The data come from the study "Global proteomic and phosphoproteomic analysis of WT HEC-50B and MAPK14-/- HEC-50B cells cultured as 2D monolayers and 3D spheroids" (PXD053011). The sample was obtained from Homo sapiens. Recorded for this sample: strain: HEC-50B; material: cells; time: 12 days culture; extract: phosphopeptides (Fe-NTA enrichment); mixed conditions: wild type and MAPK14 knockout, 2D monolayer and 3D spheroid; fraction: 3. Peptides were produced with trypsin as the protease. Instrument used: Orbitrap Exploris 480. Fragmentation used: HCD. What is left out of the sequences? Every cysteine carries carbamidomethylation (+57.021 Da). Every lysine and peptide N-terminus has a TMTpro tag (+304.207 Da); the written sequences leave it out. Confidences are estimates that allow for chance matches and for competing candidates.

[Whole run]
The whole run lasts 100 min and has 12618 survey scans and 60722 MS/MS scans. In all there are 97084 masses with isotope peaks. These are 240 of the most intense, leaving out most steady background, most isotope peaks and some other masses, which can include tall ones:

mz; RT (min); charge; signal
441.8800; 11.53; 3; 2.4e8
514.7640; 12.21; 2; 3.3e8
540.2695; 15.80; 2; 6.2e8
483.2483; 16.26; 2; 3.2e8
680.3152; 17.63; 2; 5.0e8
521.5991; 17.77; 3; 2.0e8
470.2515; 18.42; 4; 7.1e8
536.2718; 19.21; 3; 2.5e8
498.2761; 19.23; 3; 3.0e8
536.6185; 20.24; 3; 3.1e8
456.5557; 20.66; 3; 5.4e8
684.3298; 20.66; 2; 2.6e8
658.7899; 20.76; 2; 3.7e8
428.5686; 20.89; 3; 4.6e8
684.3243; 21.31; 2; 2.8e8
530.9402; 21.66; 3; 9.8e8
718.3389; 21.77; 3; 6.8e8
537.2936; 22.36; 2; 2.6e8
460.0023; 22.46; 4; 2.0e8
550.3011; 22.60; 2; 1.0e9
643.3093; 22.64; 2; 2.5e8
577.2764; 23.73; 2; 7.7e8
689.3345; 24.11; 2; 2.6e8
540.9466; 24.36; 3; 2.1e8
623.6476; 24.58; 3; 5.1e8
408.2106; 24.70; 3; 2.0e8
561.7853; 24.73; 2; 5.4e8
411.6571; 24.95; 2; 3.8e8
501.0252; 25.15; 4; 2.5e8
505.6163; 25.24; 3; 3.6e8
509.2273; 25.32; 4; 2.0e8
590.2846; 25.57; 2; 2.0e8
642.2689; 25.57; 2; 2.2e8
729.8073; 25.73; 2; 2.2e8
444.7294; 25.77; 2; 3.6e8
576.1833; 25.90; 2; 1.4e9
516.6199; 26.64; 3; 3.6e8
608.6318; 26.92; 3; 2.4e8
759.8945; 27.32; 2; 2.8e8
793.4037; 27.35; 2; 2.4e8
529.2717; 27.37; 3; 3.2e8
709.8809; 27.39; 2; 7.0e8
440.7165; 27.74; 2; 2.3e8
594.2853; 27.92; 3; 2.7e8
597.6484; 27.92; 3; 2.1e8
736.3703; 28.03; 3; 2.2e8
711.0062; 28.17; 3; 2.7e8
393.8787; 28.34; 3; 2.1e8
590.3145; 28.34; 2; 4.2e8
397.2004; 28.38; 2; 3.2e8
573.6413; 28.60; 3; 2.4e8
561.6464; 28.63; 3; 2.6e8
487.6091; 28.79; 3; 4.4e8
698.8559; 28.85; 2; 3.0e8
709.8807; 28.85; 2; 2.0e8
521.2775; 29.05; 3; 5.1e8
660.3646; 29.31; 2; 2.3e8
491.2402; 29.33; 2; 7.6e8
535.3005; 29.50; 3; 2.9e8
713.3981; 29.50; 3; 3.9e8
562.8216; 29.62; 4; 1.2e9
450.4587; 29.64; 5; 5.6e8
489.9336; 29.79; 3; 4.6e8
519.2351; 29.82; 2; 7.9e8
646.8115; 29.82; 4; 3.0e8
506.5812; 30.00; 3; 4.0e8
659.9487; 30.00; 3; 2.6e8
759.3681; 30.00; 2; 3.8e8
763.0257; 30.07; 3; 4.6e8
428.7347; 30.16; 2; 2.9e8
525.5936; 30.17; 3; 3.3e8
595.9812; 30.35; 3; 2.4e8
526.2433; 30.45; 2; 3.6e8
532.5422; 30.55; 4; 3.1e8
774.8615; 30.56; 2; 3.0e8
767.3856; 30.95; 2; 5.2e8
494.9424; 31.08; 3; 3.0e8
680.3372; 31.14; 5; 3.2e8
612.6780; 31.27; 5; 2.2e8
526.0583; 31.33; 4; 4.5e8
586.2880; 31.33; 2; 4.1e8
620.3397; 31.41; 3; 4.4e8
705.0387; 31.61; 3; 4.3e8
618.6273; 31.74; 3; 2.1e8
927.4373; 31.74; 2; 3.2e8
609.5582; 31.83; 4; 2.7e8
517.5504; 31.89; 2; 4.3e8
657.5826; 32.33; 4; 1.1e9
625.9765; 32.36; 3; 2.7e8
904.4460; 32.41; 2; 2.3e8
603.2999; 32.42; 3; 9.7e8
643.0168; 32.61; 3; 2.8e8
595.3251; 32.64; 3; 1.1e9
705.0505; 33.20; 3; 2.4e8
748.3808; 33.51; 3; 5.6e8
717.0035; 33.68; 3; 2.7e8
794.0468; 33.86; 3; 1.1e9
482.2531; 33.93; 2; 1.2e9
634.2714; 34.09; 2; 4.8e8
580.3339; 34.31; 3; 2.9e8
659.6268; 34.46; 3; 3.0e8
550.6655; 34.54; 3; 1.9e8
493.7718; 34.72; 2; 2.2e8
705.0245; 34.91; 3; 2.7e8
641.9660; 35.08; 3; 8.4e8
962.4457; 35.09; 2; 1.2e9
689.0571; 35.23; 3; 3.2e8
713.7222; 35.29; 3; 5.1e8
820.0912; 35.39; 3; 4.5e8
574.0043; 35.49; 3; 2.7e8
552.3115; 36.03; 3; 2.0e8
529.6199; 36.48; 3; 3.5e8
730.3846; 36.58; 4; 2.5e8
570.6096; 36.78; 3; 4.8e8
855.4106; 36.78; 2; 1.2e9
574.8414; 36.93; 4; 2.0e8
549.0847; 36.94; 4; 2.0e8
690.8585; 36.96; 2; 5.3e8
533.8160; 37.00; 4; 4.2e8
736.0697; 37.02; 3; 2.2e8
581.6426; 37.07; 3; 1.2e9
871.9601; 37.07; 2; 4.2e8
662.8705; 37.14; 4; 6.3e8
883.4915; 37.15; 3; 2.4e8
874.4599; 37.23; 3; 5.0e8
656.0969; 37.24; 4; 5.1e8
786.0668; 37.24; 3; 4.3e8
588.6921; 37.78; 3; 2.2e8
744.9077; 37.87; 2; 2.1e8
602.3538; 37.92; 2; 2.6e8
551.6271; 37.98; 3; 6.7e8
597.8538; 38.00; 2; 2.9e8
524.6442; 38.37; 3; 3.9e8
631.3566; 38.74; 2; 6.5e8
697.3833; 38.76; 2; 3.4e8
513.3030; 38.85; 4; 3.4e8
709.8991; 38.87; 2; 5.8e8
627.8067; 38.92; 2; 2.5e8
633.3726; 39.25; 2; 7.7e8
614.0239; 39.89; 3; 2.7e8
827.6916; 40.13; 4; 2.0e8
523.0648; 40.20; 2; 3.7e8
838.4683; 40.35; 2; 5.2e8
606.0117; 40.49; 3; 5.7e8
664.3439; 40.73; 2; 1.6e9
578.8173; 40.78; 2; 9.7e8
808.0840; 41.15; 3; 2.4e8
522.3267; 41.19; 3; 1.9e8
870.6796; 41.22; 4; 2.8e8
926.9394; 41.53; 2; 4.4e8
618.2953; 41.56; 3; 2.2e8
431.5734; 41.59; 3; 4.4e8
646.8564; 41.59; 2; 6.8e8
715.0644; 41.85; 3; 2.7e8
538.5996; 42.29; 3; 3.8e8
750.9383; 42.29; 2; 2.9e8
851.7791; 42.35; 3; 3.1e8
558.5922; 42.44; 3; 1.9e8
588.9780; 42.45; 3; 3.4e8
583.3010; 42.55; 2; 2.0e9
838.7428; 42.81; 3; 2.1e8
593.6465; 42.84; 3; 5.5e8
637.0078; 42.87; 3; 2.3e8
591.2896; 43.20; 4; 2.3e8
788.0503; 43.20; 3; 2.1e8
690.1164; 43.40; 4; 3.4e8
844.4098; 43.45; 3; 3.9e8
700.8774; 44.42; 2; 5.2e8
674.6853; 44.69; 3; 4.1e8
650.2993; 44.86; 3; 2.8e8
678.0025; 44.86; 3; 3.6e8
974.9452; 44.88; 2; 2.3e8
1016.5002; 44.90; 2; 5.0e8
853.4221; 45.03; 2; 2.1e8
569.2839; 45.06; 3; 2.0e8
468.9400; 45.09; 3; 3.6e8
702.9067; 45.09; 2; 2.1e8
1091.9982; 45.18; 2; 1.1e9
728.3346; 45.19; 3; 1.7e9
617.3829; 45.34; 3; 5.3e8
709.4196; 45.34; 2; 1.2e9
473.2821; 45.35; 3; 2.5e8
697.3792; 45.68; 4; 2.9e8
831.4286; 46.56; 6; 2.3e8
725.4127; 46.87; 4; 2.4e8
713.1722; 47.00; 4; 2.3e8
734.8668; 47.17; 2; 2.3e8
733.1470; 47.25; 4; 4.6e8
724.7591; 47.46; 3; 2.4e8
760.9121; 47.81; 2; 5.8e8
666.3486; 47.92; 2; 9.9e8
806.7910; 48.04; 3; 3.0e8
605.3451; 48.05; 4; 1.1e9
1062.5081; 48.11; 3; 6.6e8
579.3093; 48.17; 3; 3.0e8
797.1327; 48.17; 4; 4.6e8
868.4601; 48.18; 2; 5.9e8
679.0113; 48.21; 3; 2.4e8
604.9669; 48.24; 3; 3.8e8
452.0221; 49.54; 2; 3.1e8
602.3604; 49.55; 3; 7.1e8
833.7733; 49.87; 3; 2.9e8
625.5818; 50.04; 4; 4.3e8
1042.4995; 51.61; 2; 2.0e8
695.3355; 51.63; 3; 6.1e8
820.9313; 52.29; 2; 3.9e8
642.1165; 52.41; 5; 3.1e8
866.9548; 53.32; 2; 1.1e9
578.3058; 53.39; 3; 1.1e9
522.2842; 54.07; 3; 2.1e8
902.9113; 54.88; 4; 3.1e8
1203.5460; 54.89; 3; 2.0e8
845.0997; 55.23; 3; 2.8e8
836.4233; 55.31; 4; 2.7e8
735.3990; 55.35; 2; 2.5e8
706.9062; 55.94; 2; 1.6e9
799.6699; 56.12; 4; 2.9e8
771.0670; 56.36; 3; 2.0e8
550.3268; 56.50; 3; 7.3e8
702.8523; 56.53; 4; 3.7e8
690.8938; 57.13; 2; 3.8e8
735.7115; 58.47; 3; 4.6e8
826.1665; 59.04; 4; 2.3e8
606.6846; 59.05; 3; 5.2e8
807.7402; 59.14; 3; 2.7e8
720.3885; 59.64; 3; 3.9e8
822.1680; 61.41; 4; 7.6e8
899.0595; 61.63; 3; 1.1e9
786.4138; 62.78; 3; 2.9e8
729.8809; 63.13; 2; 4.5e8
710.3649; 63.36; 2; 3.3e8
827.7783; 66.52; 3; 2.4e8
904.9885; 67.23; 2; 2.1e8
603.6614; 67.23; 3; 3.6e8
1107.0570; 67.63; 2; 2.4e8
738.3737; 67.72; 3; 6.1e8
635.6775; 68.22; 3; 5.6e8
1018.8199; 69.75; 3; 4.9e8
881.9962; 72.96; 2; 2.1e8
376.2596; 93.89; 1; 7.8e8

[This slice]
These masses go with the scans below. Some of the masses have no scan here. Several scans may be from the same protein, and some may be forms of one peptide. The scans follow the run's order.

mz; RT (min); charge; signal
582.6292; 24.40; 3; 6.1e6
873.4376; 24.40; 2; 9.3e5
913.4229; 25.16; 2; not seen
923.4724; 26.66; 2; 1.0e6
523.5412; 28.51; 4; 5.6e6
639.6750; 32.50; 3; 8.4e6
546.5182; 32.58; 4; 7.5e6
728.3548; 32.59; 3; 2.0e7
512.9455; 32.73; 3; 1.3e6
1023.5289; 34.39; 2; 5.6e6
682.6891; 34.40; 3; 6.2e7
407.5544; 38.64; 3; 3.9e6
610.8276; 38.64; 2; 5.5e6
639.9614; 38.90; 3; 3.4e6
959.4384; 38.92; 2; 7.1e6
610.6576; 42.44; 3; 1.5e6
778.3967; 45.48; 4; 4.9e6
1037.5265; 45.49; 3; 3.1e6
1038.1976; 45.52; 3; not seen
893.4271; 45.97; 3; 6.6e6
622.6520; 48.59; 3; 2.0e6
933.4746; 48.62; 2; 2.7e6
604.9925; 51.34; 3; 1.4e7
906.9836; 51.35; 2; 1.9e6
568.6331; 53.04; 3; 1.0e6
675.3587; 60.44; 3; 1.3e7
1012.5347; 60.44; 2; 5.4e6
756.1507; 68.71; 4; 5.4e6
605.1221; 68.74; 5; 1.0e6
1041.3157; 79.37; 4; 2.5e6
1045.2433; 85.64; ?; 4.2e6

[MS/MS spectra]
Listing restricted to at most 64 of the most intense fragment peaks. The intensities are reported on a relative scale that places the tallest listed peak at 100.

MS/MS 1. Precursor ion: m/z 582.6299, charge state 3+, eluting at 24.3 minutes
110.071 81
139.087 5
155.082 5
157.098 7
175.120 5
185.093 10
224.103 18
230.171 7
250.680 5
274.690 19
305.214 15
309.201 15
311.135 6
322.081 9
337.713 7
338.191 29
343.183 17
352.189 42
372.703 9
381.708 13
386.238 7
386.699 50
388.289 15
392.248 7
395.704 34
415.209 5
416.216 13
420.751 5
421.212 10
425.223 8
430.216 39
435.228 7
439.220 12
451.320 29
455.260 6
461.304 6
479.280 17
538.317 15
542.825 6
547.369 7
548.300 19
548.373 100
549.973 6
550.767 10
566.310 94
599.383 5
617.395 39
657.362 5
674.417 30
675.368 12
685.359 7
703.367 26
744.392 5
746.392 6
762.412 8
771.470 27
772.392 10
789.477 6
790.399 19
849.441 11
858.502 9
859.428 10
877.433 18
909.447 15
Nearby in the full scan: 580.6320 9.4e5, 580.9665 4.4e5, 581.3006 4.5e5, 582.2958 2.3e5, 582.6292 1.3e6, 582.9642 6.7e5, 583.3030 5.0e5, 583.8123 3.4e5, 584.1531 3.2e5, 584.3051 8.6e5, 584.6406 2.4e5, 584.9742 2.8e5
Possible sequences:
* SSSHSSPGS(+79.97)PK (confidence 99%)
Explained peaks: 451.320 -> y1, 548.373 -> y2, 274.690 -> y2(2+), 772.392 -> y4, 386.699 -> y4(2+), 435.228 -> y5(2+), 392.248 -> b1, 479.280 -> b2, 566.310 -> b3, 703.367 -> b4, 352.189 -> b4(2+), 790.399 -> b5, 395.704 -> b5(2+), 877.433 -> b6, 439.220 -> b6(2+), 617.395 -> y3-H3PO4, 309.201 -> y3-H3PO4(2+), 674.417 -> y4-H3PO4, 337.713 -> y4-H3PO4(2+), 771.470 -> y5-H3PO4, 386.238 -> y5-H3PO4(2+), 858.502 -> y6-H3PO4, 548.300 -> b3-H2O, 685.359 -> b4-H2O, 343.183 -> b4-H2O(2+), 859.428 -> b6-H2O, 430.216 -> b6-H2O(2+), 550.767 -> b9-H3PO4(2+), 538.317 -> a3, 762.412 -> a5, 849.441 -> a6, 549.973 -> precursor-H3PO4(3+), 155.082 -> internal-PG, 157.098 -> internal-SP-CO, 185.093 -> internal-SP, 322.081 -> internal-PGS(+79.97), 110.071 -> imm. H, 305.214 -> tag ion

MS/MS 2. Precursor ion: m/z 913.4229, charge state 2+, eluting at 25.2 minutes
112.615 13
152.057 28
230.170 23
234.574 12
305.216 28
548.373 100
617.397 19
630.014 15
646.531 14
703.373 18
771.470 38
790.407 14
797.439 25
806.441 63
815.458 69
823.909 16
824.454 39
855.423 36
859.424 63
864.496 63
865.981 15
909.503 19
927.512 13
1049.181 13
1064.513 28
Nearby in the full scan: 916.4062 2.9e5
Compared with scan 1, this peptide measures about 79.96 Da heavier. Recurring here: that scan's b4, b5 and y2.
Possible sequences:
* SSSHSS(+79.97)PGS(+79.97)PK (confidence 95%)
Explained peaks: 548.373 -> y2, 703.373 -> b4, 790.407 -> b5, 617.397 -> y3-H3PO4, 771.470 -> y5-H3PO4, 859.424 -> b6-H3PO4, 305.216 -> tag ion

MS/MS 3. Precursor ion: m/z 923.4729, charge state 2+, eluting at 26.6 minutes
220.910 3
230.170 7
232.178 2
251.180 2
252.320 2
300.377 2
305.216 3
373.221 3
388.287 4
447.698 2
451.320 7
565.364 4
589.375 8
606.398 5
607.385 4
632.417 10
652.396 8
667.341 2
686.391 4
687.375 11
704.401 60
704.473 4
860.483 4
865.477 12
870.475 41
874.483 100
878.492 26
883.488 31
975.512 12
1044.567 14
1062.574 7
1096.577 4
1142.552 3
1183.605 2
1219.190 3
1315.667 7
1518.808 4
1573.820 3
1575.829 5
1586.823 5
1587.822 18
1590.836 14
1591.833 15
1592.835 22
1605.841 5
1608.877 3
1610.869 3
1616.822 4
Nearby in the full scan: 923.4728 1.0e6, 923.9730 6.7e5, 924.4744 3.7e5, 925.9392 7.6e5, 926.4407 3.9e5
Possible sequences:
* QRDPS(+79.97)PESNK (confidence 99%)
Explained peaks: 451.320 -> y1, 565.364 -> y2, 652.396 -> y3, 878.492 -> y5, 1142.552 -> y7, 589.375 -> b2, 704.401 -> b3, 860.483 -> y5-H2O, 1044.567 -> y7-H3PO4, 686.391 -> b3-H2O, 687.375 -> b3-NH3, 870.475 -> b5-H3PO4, 1096.577 -> b7-H3PO4, 1183.605 -> b8-H3PO4, 874.483 -> precursor-H3PO4(2+), 305.216 -> tag ion

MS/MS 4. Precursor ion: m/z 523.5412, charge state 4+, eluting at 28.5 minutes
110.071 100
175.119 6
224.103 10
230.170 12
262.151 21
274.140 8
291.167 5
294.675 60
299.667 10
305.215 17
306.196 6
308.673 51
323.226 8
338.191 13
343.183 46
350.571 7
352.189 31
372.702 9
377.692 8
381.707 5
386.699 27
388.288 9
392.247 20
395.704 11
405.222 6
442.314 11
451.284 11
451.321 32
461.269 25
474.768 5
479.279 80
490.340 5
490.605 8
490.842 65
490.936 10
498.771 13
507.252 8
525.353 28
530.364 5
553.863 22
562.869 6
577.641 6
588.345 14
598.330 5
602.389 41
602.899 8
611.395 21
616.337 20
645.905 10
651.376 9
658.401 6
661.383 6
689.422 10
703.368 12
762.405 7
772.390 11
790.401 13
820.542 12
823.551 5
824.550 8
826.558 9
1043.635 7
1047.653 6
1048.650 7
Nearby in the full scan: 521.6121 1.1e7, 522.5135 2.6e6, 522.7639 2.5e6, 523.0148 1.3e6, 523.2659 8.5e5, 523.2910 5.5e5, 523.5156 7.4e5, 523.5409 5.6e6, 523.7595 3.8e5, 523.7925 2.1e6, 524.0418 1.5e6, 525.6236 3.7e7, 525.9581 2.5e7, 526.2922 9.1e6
Possible sequences:
* SSHSSPGS(+79.97)PKK (confidence 99%)
Explained peaks: 451.321 -> y1, 442.314 -> y2(2+), 490.842 -> y3(2+), 651.376 -> y6(2+), 392.247 -> b1, 479.279 -> b2, 616.337 -> b3, 308.673 -> b3(2+), 703.368 -> b4, 352.189 -> b4(2+), 790.401 -> b5, 395.704 -> b5(2+), 525.353 -> y4-H3PO4(2+), 553.863 -> y5-H3PO4(2+), 602.389 -> y6-H3PO4(2+), 645.905 -> y7-H3PO4(2+), 689.422 -> y8-H3PO4(2+), 461.269 -> b2-H2O, 598.330 -> b3-H2O, 299.667 -> b3-H2O(2+), 343.183 -> b4-H2O(2+), 772.390 -> b5-H2O, 386.699 -> b5-H2O(2+), 507.252 -> b8-H3PO4(2+), 451.284 -> a2, 588.345 -> a3, 762.405 -> a5, 530.364 -> internal-PK, 110.071 -> imm. H, 305.215 -> tag ion

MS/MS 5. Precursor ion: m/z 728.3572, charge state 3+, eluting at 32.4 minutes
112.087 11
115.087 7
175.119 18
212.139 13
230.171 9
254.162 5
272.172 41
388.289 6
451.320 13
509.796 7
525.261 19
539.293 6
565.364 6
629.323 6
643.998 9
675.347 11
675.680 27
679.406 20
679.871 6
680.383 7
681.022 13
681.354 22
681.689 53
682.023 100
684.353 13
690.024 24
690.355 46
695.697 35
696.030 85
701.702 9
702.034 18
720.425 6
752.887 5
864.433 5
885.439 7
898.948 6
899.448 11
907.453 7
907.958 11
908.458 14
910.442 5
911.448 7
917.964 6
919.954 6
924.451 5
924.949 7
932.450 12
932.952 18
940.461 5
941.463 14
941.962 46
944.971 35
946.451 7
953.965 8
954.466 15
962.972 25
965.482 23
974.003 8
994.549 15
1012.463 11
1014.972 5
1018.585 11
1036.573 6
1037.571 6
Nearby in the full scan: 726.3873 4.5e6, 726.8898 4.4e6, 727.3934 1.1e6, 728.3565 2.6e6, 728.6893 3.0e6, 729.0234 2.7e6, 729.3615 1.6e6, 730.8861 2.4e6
Possible sequences:
* NQECGRPFPRPTS(+79.97)PR (confidence 90%)
Explained peaks: 175.119 -> y1, 272.172 -> y2, 525.261 -> b6(2+), 254.162 -> y2-H2O, 539.293 -> y5-H3PO4, 1036.573 -> y9-H3PO4, 864.433 -> b12-NH3(2+), 907.453 -> b13-H3PO4(2+), 695.697 -> precursor-H3PO4(3+), 112.087 -> imm. R-NH3, 696.030 -> precursor-H3PO4(3+) 13C, 907.958 -> b13-H3PO4(2+) 13C, 908.458 -> b13-H3PO4(2+) 13C2, 1037.571 -> y9-H3PO4 13C

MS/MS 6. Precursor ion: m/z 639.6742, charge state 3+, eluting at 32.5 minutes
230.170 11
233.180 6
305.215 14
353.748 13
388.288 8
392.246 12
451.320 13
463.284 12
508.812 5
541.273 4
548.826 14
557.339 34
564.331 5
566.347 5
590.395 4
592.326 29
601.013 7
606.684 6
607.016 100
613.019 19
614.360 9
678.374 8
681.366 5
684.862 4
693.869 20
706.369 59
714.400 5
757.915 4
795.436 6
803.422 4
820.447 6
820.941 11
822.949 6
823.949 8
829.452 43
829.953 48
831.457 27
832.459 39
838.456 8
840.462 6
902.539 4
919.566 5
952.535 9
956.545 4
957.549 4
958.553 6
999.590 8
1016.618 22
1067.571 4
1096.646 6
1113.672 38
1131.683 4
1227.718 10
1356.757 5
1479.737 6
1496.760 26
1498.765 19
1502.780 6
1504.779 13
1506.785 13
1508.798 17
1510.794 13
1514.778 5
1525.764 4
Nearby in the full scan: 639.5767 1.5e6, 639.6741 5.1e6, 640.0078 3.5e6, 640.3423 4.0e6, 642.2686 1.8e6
Possible sequences:
* SAENPPSGS(+79.97)VRK (confidence 80%)
* SAENPPS(+79.97)GSVRK (confidence 15%)
Same sequence; the site is what is uncertain.
Explained peaks for the first candidate: 451.320 -> y1, 353.748 -> y3(2+), 1525.764 -> y11, 392.246 -> b1, 463.284 -> b2, 592.326 -> b3, 706.369 -> b4, 803.422 -> b5, 590.395 -> y2-NH3, 919.566 -> y6-H3PO4, 1016.618 -> y7-H3PO4, 508.812 -> y7-H3PO4(2+), 1113.672 -> y8-H3PO4, 557.339 -> y8-H3PO4(2+), 1227.718 -> y9-H3PO4, 614.360 -> y9-H3PO4(2+), 1356.757 -> y10-H3PO4, 714.400 -> y11-H3PO4(2+), 684.862 -> b11-H3PO4(2+), 564.331 -> a3, 678.374 -> a4, 607.016 -> precursor-H3PO4(3+), 305.215 -> tag ion

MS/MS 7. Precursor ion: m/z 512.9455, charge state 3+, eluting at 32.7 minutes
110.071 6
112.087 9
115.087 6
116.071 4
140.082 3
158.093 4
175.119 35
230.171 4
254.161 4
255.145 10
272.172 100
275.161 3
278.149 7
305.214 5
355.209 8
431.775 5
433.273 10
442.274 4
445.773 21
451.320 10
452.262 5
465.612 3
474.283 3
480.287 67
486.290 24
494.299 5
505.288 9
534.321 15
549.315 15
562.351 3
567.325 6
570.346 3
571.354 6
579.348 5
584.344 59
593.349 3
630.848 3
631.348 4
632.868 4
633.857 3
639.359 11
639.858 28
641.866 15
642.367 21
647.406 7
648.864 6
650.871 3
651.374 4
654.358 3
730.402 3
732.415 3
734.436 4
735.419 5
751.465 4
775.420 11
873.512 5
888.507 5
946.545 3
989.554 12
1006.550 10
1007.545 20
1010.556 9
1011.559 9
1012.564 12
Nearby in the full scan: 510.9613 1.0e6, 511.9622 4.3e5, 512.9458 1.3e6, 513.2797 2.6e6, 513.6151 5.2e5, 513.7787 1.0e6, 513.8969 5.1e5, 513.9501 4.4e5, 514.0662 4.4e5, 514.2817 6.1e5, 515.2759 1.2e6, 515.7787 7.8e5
Possible sequences:
* QTLSRPPT(+79.97)PR (confidence 99%)
Explained peaks: 175.119 -> y1, 272.172 -> y2, 433.273 -> b1, 534.321 -> b2, 647.406 -> b3, 734.436 -> b4, 445.773 -> b5(2+), 494.299 -> b6(2+), 158.093 -> y1-NH3, 254.161 -> y2-H2O, 255.145 -> y2-NH3, 355.209 -> y3-H3PO4, 452.262 -> y4-H3PO4, 549.315 -> y5-H3PO4, 275.161 -> y5-H3PO4(2+), 873.512 -> b5-NH3, 584.344 -> b8-H3PO4(2+), 632.868 -> b9-H3PO4(2+), 480.287 -> precursor-H3PO4(3+), 112.087 -> imm. R-NH3, 305.214 -> tag ion

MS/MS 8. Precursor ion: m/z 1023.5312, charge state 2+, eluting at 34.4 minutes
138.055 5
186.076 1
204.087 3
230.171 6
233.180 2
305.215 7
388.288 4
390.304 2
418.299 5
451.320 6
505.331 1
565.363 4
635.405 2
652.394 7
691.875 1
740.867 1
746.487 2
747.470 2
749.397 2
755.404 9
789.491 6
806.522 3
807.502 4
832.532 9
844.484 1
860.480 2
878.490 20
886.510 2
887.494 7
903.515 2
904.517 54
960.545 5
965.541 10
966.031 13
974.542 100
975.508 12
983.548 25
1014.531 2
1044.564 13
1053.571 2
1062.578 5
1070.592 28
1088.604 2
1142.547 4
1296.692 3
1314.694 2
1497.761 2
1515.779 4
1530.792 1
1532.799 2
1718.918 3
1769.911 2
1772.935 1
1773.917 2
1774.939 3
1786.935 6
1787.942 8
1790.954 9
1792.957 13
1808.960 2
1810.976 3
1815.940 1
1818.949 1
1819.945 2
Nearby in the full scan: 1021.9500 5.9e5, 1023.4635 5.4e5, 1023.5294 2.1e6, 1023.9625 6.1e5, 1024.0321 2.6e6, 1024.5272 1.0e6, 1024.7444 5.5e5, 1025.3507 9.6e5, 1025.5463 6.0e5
Relative to scan 3, the neutral mass is about 200.12 Da heavier. Shared peaks include that scan's y1, y2, y3, y5 and y7. Moved by the same mass: that scan's b2 to 789.491 (b4 here), b3 to 904.517 (b5 here).
Possible sequences:
* ISQRDPS(+79.97)PESNK (confidence 99%)
Explained peaks: 451.320 -> y1, 565.363 -> y2, 652.394 -> y3, 878.490 -> y5, 1142.547 -> y7, 418.299 -> b1, 505.331 -> b2, 789.491 -> b4, 904.517 -> b5, 860.480 -> y5-H2O, 1044.564 -> y7-H3PO4, 1530.792 -> y11-H3PO4, 886.510 -> b5-H2O, 887.494 -> b5-NH3, 1070.592 -> b7-H3PO4, 1296.692 -> b9-H3PO4, 1497.761 -> b11-H3PO4, 390.304 -> a1, 974.542 -> precursor-H3PO4(2+), 1014.531 -> precursor-H2O(2+), 305.215 -> tag ion

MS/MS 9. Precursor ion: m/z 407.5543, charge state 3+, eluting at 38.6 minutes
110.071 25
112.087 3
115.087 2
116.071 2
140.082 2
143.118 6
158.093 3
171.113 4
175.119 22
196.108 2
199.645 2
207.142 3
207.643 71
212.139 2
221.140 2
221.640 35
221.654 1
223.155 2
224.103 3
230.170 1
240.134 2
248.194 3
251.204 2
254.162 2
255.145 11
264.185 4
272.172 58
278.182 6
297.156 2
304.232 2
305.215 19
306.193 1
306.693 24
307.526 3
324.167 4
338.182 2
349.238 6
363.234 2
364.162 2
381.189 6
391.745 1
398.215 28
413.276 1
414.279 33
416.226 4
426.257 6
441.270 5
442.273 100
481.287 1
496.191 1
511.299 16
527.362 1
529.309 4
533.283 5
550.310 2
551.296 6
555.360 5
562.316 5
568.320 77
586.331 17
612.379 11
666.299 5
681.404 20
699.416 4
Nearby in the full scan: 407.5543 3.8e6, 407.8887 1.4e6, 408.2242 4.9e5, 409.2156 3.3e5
Possible sequences:
* HLGLGS(+79.97)PR (confidence 99%)
Explained peaks: 175.119 -> y1, 272.172 -> y2, 496.191 -> y4, 666.299 -> y6, 442.273 -> b1, 221.640 -> b1(2+), 555.360 -> b2, 278.182 -> b2(2+), 612.379 -> b3, 306.693 -> b3(2+), 363.234 -> b4(2+), 391.745 -> b5(2+), 158.093 -> y1-NH3, 254.162 -> y2-H2O, 255.145 -> y2-NH3, 398.215 -> y4-H3PO4, 511.299 -> y5-H3PO4, 568.320 -> y6-H3PO4, 681.404 -> y7-H3PO4, 381.189 -> y7-H2O(2+), 426.257 -> b6-H3PO4(2+), 414.279 -> a1, 527.362 -> a2, 143.118 -> internal-LG-CO, 171.113 -> internal-LG, 110.071 -> imm. H, 112.087 -> imm. R-NH3, 305.215 -> tag ion

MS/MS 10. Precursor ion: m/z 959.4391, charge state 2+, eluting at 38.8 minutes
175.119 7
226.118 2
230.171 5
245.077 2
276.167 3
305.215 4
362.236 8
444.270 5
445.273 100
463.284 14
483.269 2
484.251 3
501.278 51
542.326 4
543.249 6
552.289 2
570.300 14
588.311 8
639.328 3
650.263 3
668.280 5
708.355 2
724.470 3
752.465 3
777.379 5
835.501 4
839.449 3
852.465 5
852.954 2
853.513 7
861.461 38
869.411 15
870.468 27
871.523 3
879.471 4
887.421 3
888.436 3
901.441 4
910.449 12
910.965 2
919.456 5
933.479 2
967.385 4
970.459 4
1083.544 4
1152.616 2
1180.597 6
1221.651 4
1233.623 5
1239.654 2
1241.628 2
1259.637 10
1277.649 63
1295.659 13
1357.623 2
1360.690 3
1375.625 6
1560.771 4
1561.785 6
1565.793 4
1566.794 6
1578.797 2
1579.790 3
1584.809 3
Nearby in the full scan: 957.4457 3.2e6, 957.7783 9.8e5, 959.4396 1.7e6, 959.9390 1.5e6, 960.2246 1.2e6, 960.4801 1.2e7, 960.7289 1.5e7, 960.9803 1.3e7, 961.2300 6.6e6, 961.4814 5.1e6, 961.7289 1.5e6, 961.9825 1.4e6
Possible sequences:
* GT(+79.97)PPLTPSDS(+79.97)PQTR (confidence 99%)
Explained peaks: 175.119 -> y1, 276.167 -> y2, 501.278 -> y4, 668.280 -> y5, 967.385 -> y8, 1375.625 -> y12, 362.236 -> b1, 543.249 -> b2, 483.269 -> y4-H2O, 484.251 -> y4-NH3, 570.300 -> y5-H3PO4, 650.263 -> y5-H2O, 869.411 -> y8-H3PO4, 970.459 -> y9-H3PO4, 1083.544 -> y10-H3PO4, 1180.597 -> y11-H3PO4, 1277.649 -> y12-H3PO4, 1357.623 -> y12-H2O, 639.328 -> y12-H3PO4(2+), 445.273 -> b2-H3PO4, 542.326 -> b3-H3PO4, 752.465 -> b5-H3PO4, 853.513 -> b6-H3PO4, 933.479 -> b6-H2O, 1152.616 -> b9-H3PO4, 910.449 -> precursor-H3PO4(2+), 226.118 -> internal-PQ, 305.215 -> tag ion

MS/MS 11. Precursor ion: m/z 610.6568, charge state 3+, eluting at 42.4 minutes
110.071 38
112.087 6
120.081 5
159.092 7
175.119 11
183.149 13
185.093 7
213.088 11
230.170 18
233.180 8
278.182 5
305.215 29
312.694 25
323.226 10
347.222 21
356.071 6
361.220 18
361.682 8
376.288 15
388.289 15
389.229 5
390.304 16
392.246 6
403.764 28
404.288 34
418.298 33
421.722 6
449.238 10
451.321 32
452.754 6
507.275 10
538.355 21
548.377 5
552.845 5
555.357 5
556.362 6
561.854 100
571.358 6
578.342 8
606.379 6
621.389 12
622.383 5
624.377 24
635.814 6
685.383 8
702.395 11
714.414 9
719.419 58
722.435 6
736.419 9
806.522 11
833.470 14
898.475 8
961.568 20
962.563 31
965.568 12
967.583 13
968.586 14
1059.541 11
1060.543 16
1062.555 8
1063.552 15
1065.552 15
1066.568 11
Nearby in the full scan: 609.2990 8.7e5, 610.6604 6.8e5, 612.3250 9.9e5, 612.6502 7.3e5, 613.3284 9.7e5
Possible sequences:
* IHS(+79.97)PIPDM(+15.99)SK via the M+1 peak (confidence 99%)
Explained peaks: 451.321 -> y1, 538.355 -> y2, 685.383 -> y3, 449.238 -> y5(2+), 418.298 -> b1, 555.357 -> b2, 278.182 -> b2(2+), 361.682 -> b3(2+), 621.389 -> y3-CH4SO, 736.419 -> y4-CH4SO, 833.470 -> y5-CH4SO, 624.377 -> b3-H3PO4, 312.694 -> b3-H3PO4(2+), 361.220 -> b4-H3PO4(2+), 390.304 -> a1, 110.071 -> imm. H, 305.215 -> tag ion, 556.362 -> b2 13C

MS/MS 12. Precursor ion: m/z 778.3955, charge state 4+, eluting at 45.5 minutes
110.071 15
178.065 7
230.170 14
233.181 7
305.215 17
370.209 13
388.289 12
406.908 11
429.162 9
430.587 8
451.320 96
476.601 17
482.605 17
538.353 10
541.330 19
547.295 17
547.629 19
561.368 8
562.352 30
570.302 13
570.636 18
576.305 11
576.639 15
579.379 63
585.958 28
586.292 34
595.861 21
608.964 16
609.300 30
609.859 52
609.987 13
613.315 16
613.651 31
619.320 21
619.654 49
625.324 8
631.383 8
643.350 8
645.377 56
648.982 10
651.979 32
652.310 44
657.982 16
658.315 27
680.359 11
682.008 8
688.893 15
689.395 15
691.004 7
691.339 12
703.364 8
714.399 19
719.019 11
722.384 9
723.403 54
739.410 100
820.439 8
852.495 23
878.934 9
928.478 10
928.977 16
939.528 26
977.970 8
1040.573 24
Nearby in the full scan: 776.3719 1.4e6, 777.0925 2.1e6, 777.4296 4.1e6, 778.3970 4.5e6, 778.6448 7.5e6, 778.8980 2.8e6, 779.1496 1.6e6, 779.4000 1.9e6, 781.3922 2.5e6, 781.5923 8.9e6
Possible sequences:
* KSEAGHASS(+79.97)PDSEVTSLCQK (confidence 95%)
Explained peaks: 451.320 -> y1, 579.379 -> y2, 739.410 -> y3, 370.209 -> y3(2+), 852.495 -> y4, 939.528 -> y5, 1040.573 -> y6, 541.330 -> b5(2+), 609.859 -> b6(2+), 406.908 -> b6(3+), 645.377 -> b7(2+), 430.587 -> b7(3+), 688.893 -> b8(2+), 585.958 -> b11(3+), 657.982 -> b13(3+), 691.004 -> b14(3+), 561.368 -> y2-H2O, 562.352 -> y2-NH3, 722.384 -> y3-NH3, 723.403 -> b9-H3PO4(2+), 429.162 -> internal-PDSE, 110.071 -> imm. H, 305.215 -> tag ion, 586.292 -> b11(3+) 13C, 658.315 -> b13(3+) 13C, 689.395 -> b8(2+) 13C, 691.339 -> b14(3+) 13C

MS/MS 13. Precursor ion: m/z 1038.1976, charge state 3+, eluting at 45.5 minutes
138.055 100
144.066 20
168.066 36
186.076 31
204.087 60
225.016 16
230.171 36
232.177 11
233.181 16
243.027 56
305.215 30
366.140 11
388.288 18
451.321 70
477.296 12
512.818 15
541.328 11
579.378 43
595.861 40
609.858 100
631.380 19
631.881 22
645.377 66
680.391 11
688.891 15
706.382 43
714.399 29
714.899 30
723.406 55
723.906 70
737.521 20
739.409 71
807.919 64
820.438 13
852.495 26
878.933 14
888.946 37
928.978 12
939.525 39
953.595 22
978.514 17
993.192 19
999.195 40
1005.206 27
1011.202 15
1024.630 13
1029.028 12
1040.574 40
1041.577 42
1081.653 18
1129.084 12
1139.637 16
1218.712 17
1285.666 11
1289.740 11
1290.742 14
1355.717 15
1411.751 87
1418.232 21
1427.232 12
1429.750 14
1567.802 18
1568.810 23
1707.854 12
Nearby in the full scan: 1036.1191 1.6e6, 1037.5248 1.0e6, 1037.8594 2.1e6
Possible sequences:
* KSEAGHASS(+79.97)PDSEVTSLCQK via the M+2 peak (confidence 99%)
Explained peaks: 451.321 -> y1, 579.378 -> y2, 739.409 -> y3, 852.495 -> y4, 939.525 -> y5, 1040.574 -> y6, 1139.637 -> y7, 1355.717 -> y9, 1567.802 -> y11, 737.521 -> b1, 953.595 -> b3, 477.296 -> b3(2+), 1024.630 -> b4, 512.818 -> b4(2+), 1081.653 -> b5, 541.328 -> b5(2+), 1218.712 -> b6, 609.858 -> b6(2+), 1289.740 -> b7, 645.377 -> b7(2+), 688.891 -> b8(2+), 723.406 -> b9-H3PO4(2+), 305.215 -> tag ion, 723.906 -> b9-H3PO4(2+) 13C, 1041.577 -> y6 13C, 1290.742 -> b7 13C, 1568.810 -> y11 13C

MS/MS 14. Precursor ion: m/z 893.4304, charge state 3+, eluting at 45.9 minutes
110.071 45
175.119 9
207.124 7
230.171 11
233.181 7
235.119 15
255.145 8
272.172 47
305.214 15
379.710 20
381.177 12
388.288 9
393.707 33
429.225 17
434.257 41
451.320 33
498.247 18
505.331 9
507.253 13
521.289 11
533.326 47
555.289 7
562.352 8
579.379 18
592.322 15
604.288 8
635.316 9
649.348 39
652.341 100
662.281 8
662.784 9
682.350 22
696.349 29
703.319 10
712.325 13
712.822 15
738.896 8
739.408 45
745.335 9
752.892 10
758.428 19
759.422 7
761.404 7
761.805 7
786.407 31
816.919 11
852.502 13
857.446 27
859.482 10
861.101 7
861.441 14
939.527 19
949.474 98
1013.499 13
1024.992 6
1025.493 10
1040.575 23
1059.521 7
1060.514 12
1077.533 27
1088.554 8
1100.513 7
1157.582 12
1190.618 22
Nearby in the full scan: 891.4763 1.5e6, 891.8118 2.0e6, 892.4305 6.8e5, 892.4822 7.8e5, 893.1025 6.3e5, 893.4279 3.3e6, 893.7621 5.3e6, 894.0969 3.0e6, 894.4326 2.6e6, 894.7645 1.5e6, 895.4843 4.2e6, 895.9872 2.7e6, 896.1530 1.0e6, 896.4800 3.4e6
Against scan 12, this peptide measures about 432.28 Da lighter. Recurring here: that scan's y1, y2, y3, y4, y5 and y6. Moved by the same mass, divided by the ion's charge: scan 12's b6(2+) to 393.707 (b5(2+) here), b7(2+) to 429.225 (b6(2+) here).
Possible sequences:
* SEAGHASS(+79.97)PDSEVTSLCQK (confidence 75%)
* SEAGHAS(+79.97)SPDSEVTSLCQK (confidence 20%)
Same sequence; the site is what is uncertain.
Explained peaks for the first candidate: 451.320 -> y1, 579.379 -> y2, 739.408 -> y3, 852.502 -> y4, 939.527 -> y5, 1040.575 -> y6, 521.289 -> b2, 592.322 -> b3, 649.348 -> b4, 786.407 -> b5, 393.707 -> b5(2+), 857.446 -> b6, 429.225 -> b6(2+), 662.281 -> b10(2+), 562.352 -> y2-NH3, 1013.499 -> b8-H3PO4, 507.253 -> b8-H3PO4(2+), 110.071 -> imm. H, 305.214 -> tag ion, 662.784 -> b10(2+) 13C

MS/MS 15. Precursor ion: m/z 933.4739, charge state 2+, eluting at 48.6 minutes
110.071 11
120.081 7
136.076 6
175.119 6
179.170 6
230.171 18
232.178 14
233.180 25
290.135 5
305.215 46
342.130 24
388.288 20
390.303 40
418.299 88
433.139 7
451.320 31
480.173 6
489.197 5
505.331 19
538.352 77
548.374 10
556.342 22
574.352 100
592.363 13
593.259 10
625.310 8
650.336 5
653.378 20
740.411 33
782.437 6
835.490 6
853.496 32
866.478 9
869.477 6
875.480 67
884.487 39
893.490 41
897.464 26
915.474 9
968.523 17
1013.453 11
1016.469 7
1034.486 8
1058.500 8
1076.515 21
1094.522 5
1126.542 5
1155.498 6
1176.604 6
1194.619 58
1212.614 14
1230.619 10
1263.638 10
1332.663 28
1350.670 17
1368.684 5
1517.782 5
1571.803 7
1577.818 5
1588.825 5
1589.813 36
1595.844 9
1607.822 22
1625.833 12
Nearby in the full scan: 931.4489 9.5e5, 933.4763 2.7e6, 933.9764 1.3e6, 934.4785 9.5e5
Possible sequences:
* ISS(+79.97)PEDISDSK (confidence 99%)
Explained peaks: 451.320 -> y1, 538.352 -> y2, 653.378 -> y3, 740.411 -> y4, 853.496 -> y5, 968.523 -> y6, 1194.619 -> y8, 418.299 -> b1, 505.331 -> b2, 1013.453 -> b6, 1126.542 -> b7, 835.490 -> y5-H2O, 1176.604 -> y8-H2O, 1263.638 -> y9-H3PO4, 1350.670 -> y10-H3PO4, 574.352 -> b3-H3PO4, 915.474 -> b6-H3PO4, 1230.619 -> b9-H3PO4, 390.303 -> a1, 884.487 -> precursor-H3PO4(2+), 342.130 -> internal-PED, 305.215 -> tag ion

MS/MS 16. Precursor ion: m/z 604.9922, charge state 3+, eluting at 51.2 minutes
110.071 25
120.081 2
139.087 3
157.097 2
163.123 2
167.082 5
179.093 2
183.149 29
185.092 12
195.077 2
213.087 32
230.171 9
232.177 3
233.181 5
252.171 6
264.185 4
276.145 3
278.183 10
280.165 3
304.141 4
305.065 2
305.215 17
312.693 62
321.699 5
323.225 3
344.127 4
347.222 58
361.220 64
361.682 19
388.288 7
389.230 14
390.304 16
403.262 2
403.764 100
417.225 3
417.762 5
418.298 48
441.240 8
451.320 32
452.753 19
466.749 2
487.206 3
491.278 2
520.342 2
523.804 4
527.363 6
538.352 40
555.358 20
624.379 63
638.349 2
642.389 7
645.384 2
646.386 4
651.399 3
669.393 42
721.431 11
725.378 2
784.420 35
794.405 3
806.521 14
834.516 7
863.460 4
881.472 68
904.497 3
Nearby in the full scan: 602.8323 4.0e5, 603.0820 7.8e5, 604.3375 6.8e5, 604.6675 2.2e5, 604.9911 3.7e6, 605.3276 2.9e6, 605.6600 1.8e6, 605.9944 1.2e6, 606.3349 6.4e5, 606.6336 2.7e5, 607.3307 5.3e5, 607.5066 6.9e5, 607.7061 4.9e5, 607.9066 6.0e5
Possible sequences:
* IHS(+79.97)PIPDMSK (confidence 99%)
Explained peaks: 451.320 -> y1, 538.352 -> y2, 669.393 -> y3, 784.420 -> y4, 881.472 -> y5, 441.240 -> y5(2+), 418.298 -> b1, 555.358 -> b2, 278.183 -> b2(2+), 361.682 -> b3(2+), 466.749 -> b5(2+), 520.342 -> y2-H2O, 863.460 -> y5-H2O, 624.379 -> b3-H3PO4, 312.693 -> b3-H3PO4(2+), 721.431 -> b4-H3PO4, 361.220 -> b4-H3PO4(2+), 834.516 -> b5-H3PO4, 417.762 -> b5-H3PO4(2+), 523.804 -> b7-H3PO4(2+), 390.304 -> a1, 527.363 -> a2, 185.092 -> internal-PD-CO, 213.087 -> internal-PD, 305.065 -> internal-HS(+79.97), 344.127 -> internal-PDM, 110.071 -> imm. H, 305.215 -> tag ion

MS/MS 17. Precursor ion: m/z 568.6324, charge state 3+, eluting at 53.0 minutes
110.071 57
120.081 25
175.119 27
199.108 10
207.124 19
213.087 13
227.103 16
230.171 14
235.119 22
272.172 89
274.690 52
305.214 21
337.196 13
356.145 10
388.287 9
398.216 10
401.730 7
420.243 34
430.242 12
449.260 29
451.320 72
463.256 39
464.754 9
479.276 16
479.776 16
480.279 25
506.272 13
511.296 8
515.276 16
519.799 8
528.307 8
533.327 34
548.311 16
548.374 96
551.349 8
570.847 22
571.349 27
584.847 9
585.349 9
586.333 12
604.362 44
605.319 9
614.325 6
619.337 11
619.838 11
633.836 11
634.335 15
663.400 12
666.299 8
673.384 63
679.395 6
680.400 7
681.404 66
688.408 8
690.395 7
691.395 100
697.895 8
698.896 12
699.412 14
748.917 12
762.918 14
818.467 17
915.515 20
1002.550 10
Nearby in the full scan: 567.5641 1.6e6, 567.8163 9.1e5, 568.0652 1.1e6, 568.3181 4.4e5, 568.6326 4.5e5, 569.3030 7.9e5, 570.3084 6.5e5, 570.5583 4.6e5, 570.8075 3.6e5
Relative to scan 9, the neutral mass is about 483.23 Da heavier. The peaks in common include that scan's y1, y2 and y6. Shifted by that mass, divided by the ion's charge: scan 9's b1(2+) to 463.256 (b6(2+) here), b2(2+) to 519.799 (b7(2+) here), b3(2+) to 548.311 (b8(2+) here).
Possible sequences:
* DLASPHLGLGS(+79.97)PR (confidence 99%)
Explained peaks: 175.119 -> y1, 272.172 -> y2, 666.299 -> y6, 420.243 -> b1, 533.327 -> b2, 604.362 -> b3, 691.395 -> b4, 463.256 -> b6(2+), 519.799 -> b7(2+), 548.311 -> b8(2+), 398.216 -> y4-H3PO4, 511.296 -> y5-H3PO4, 681.404 -> y7-H3PO4, 818.467 -> y8-H3PO4, 915.515 -> y9-H3PO4, 1002.550 -> y10-H3PO4, 673.384 -> b4-H2O, 663.400 -> a4, 207.124 -> internal-PH-CO, 235.119 -> internal-PH, 110.071 -> imm. H, 305.214 -> tag ion

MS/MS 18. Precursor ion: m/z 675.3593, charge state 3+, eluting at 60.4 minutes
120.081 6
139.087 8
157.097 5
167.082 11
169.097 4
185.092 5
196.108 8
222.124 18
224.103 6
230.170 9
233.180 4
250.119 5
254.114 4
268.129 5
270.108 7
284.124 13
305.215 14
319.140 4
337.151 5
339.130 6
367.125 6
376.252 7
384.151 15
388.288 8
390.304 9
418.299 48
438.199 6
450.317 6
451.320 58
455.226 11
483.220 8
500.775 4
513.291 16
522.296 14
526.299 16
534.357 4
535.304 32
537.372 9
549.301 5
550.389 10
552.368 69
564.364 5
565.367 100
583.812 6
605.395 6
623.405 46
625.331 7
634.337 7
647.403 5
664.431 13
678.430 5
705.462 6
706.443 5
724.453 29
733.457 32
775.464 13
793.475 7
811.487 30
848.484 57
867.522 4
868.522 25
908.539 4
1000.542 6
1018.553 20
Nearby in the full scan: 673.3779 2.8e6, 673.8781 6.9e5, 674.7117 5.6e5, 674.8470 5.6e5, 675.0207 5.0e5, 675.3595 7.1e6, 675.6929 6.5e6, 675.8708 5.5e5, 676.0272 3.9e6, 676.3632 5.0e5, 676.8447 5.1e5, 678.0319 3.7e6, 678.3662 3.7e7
Possible sequences:
* LFPADTS(+79.97)PSTATK (confidence 90%)
* LFPADT(+79.97)SPSTATK (confidence 10%)
Same sequence; the site is what is uncertain.
Explained peaks for the first candidate: 451.320 -> y1, 552.368 -> y2, 623.405 -> y3, 724.453 -> y4, 811.487 -> y5, 908.539 -> y6, 418.299 -> b1, 565.367 -> b2, 733.457 -> b4, 848.484 -> b5, 534.357 -> y2-H2O, 605.395 -> y3-H2O, 706.443 -> y4-H2O, 793.475 -> y5-H2O, 1018.553 -> b7-H3PO4, 390.304 -> a1, 537.372 -> a2, 705.462 -> a4, 157.097 -> internal-PS-CO, 167.082 -> internal-PS-H2O, 169.097 -> internal-PA, 185.092 -> internal-PS, 284.124 -> internal-PAD, 120.081 -> imm. F, 305.215 -> tag ion

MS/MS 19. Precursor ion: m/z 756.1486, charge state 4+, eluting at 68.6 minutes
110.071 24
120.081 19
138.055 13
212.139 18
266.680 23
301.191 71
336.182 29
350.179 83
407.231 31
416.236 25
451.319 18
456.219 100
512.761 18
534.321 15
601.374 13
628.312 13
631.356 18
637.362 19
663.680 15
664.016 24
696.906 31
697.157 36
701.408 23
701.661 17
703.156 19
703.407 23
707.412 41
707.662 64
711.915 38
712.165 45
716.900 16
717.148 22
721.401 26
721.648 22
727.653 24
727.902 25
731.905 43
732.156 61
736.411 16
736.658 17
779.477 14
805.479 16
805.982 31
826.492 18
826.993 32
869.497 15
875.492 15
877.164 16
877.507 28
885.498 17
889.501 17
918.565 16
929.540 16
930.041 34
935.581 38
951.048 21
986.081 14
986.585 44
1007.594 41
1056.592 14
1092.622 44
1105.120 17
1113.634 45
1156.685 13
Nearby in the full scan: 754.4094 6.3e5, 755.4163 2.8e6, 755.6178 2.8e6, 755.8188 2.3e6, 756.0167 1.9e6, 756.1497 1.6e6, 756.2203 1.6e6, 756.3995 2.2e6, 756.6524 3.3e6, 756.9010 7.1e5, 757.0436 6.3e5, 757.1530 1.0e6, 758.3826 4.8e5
Possible sequences:
* ARS(+79.97)PDLFTPLSRPPS(+79.97)PLSLPRPR (confidence 85%)
Explained peaks: 935.581 -> y8, 266.680 -> b2(2+), 350.179 -> b3(2+), 456.219 -> b5(2+), 512.761 -> b6(2+), 826.492 -> y15-H3PO4(2+), 601.374 -> b3-H3PO4, 301.191 -> b3-H3PO4(2+), 407.231 -> b5-H3PO4(2+), 628.312 -> b8-NH3(2+), 736.411 -> b11-H3PO4(2+), 120.081 -> imm. F, 826.993 -> y15-H3PO4(2+) 13C

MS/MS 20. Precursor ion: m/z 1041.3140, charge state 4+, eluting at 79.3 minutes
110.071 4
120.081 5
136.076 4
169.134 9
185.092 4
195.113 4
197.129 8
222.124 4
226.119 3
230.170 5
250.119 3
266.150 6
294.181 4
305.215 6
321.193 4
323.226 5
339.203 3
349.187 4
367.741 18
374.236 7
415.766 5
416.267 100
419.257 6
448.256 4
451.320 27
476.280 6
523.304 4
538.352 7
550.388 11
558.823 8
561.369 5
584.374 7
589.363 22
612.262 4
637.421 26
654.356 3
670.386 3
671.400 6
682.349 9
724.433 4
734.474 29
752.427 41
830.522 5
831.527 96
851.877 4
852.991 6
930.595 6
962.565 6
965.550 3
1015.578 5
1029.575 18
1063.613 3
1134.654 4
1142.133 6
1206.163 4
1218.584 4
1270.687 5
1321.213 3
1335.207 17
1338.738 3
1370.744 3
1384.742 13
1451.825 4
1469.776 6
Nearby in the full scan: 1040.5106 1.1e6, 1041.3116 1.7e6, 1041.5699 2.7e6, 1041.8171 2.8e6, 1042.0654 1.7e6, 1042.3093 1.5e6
Possible sequences:
* NGIYPLTAFGLPRPQQPQQEEVTS(+79.97)PVVPPSVK (confidence 90%)
* NGIYPLTAFGLPRPQQPQQEEVT(+79.97)SPVVPPSVK (confidence 10%)
Same sequence; the site is what is uncertain.
Explained peaks for the first candidate: 451.320 -> y1, 550.388 -> y2, 637.421 -> y3, 734.474 -> y4, 367.741 -> y4(2+), 831.527 -> y5, 416.267 -> y5(2+), 930.595 -> y6, 419.257 -> b1, 476.280 -> b2, 589.363 -> b3, 752.427 -> b4, 962.565 -> b6, 1063.613 -> b7, 1134.654 -> b8, 1338.738 -> b10, 1451.825 -> b11, 852.991 -> b13(2+), 965.550 -> b15(2+), 1029.575 -> b16(2+), 1142.133 -> b18(2+), 1206.163 -> b19(2+), 1270.687 -> b20(2+), 1335.207 -> b21(2+), 1384.742 -> b22(2+), 1469.776 -> b24-H3PO4(2+), 561.369 -> a3, 724.433 -> a4, 169.134 -> internal-PV-CO, 185.092 -> internal-PS, 195.113 -> internal-PP, 197.129 -> internal-PV, 226.119 -> internal-PQ, 294.181 -> internal-VPP, 612.262 -> internal-PQQEE, 120.081 -> imm. F, 136.076 -> imm. Y, 305.215 -> tag ion

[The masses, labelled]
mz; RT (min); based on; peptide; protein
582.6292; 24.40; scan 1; SSSHSSPGS(+79.97)PK; ZCCHC8
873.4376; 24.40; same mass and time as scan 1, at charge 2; SSSHSSPGS(+79.97)PK; ZCCHC8
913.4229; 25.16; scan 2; SSSHSS(+79.97)PGS(+79.97)PK; ZCCHC8
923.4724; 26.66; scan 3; QRDPS(+79.97)PESNK; PHC3
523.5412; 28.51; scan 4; SSHSSPGS(+79.97)PKK; ZCCHC8
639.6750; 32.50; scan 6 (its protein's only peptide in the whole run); SAENPPSGS(+79.97)VRK (site uncertain); MORF4L2 (rests on one peptide)
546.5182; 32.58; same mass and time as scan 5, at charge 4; NQECGRPFPRPTS(+79.97)PR; PLEKHA4
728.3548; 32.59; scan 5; NQECGRPFPRPTS(+79.97)PR; PLEKHA4
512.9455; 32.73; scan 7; QTLSRPPT(+79.97)PR; PLEKHA4
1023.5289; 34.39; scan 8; ISQRDPS(+79.97)PESNK; PHC3
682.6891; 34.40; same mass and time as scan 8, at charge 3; ISQRDPS(+79.97)PESNK; PHC3
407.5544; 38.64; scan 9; HLGLGS(+79.97)PR; PLEKHA4
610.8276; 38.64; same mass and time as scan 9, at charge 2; HLGLGS(+79.97)PR; PLEKHA4
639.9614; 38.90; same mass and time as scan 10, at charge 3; GT(+79.97)PPLTPSDS(+79.97)PQTR; ZCCHC8
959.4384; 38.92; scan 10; GT(+79.97)PPLTPSDS(+79.97)PQTR; ZCCHC8
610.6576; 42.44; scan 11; IHS(+79.97)PIPDM(+15.99)SK via the M+1 peak; ZCCHC8
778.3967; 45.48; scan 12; KSEAGHASS(+79.97)PDSEVTSLCQK; ZCCHC8
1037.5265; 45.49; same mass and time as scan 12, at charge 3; KSEAGHASS(+79.97)PDSEVTSLCQK; ZCCHC8
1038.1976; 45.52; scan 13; KSEAGHASS(+79.97)PDSEVTSLCQK via the M+2 peak; ZCCHC8
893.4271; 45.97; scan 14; SEAGHASS(+79.97)PDSEVTSLCQK (site uncertain); ZCCHC8
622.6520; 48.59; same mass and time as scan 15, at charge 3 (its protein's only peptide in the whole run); ISS(+79.97)PEDISDSK; ANKS4B (rests on one peptide)
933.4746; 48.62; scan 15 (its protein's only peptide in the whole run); ISS(+79.97)PEDISDSK; ANKS4B (rests on one peptide)
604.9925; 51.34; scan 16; IHS(+79.97)PIPDMSK; ZCCHC8
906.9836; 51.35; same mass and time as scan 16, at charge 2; IHS(+79.97)PIPDMSK; ZCCHC8
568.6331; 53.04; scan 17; DLASPHLGLGS(+79.97)PR; PLEKHA4
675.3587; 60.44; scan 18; LFPADTS(+79.97)PSTATK (site uncertain); ZCCHC8
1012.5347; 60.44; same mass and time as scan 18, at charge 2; LFPADTS(+79.97)PSTATK (site uncertain); ZCCHC8
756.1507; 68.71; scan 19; ARS(+79.97)PDLFTPLSRPPS(+79.97)PLSLPRPR; PLEKHA4
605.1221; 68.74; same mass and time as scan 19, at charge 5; ARS(+79.97)PDLFTPLSRPPS(+79.97)PLSLPRPR; PLEKHA4
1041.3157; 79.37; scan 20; NGIYPLTAFGLPRPQQPQQEEVTS(+79.97)PVVPPSVK (site uncertain); NRBP1
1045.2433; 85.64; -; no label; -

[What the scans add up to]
- Scans 1, 2, 4, 10, 11, 12, 13, 14, 16 and 18: 7 peptides of Zinc finger CCHC domain-containing protein 8 (ZCCHC8, Q6NZY4). These scans cover residues 419-430, 491-504, 590-609 and 643-665 of its 707 residues.
- Scans 3 and 8: 2 peptides of Polyhomeotic-like protein 3 (PHC3, Q8NDX5). These scans cover residues 257-268 of its 983 residues.
- Scans 5, 7, 9, 17 and 19: 5 peptides of Pleckstrin homology domain-containing family A member 4 (PLEKHA4, Q9H4M7). These scans cover residues 227-249, 289-298, 549-561 and 601-615 of its 779 residues.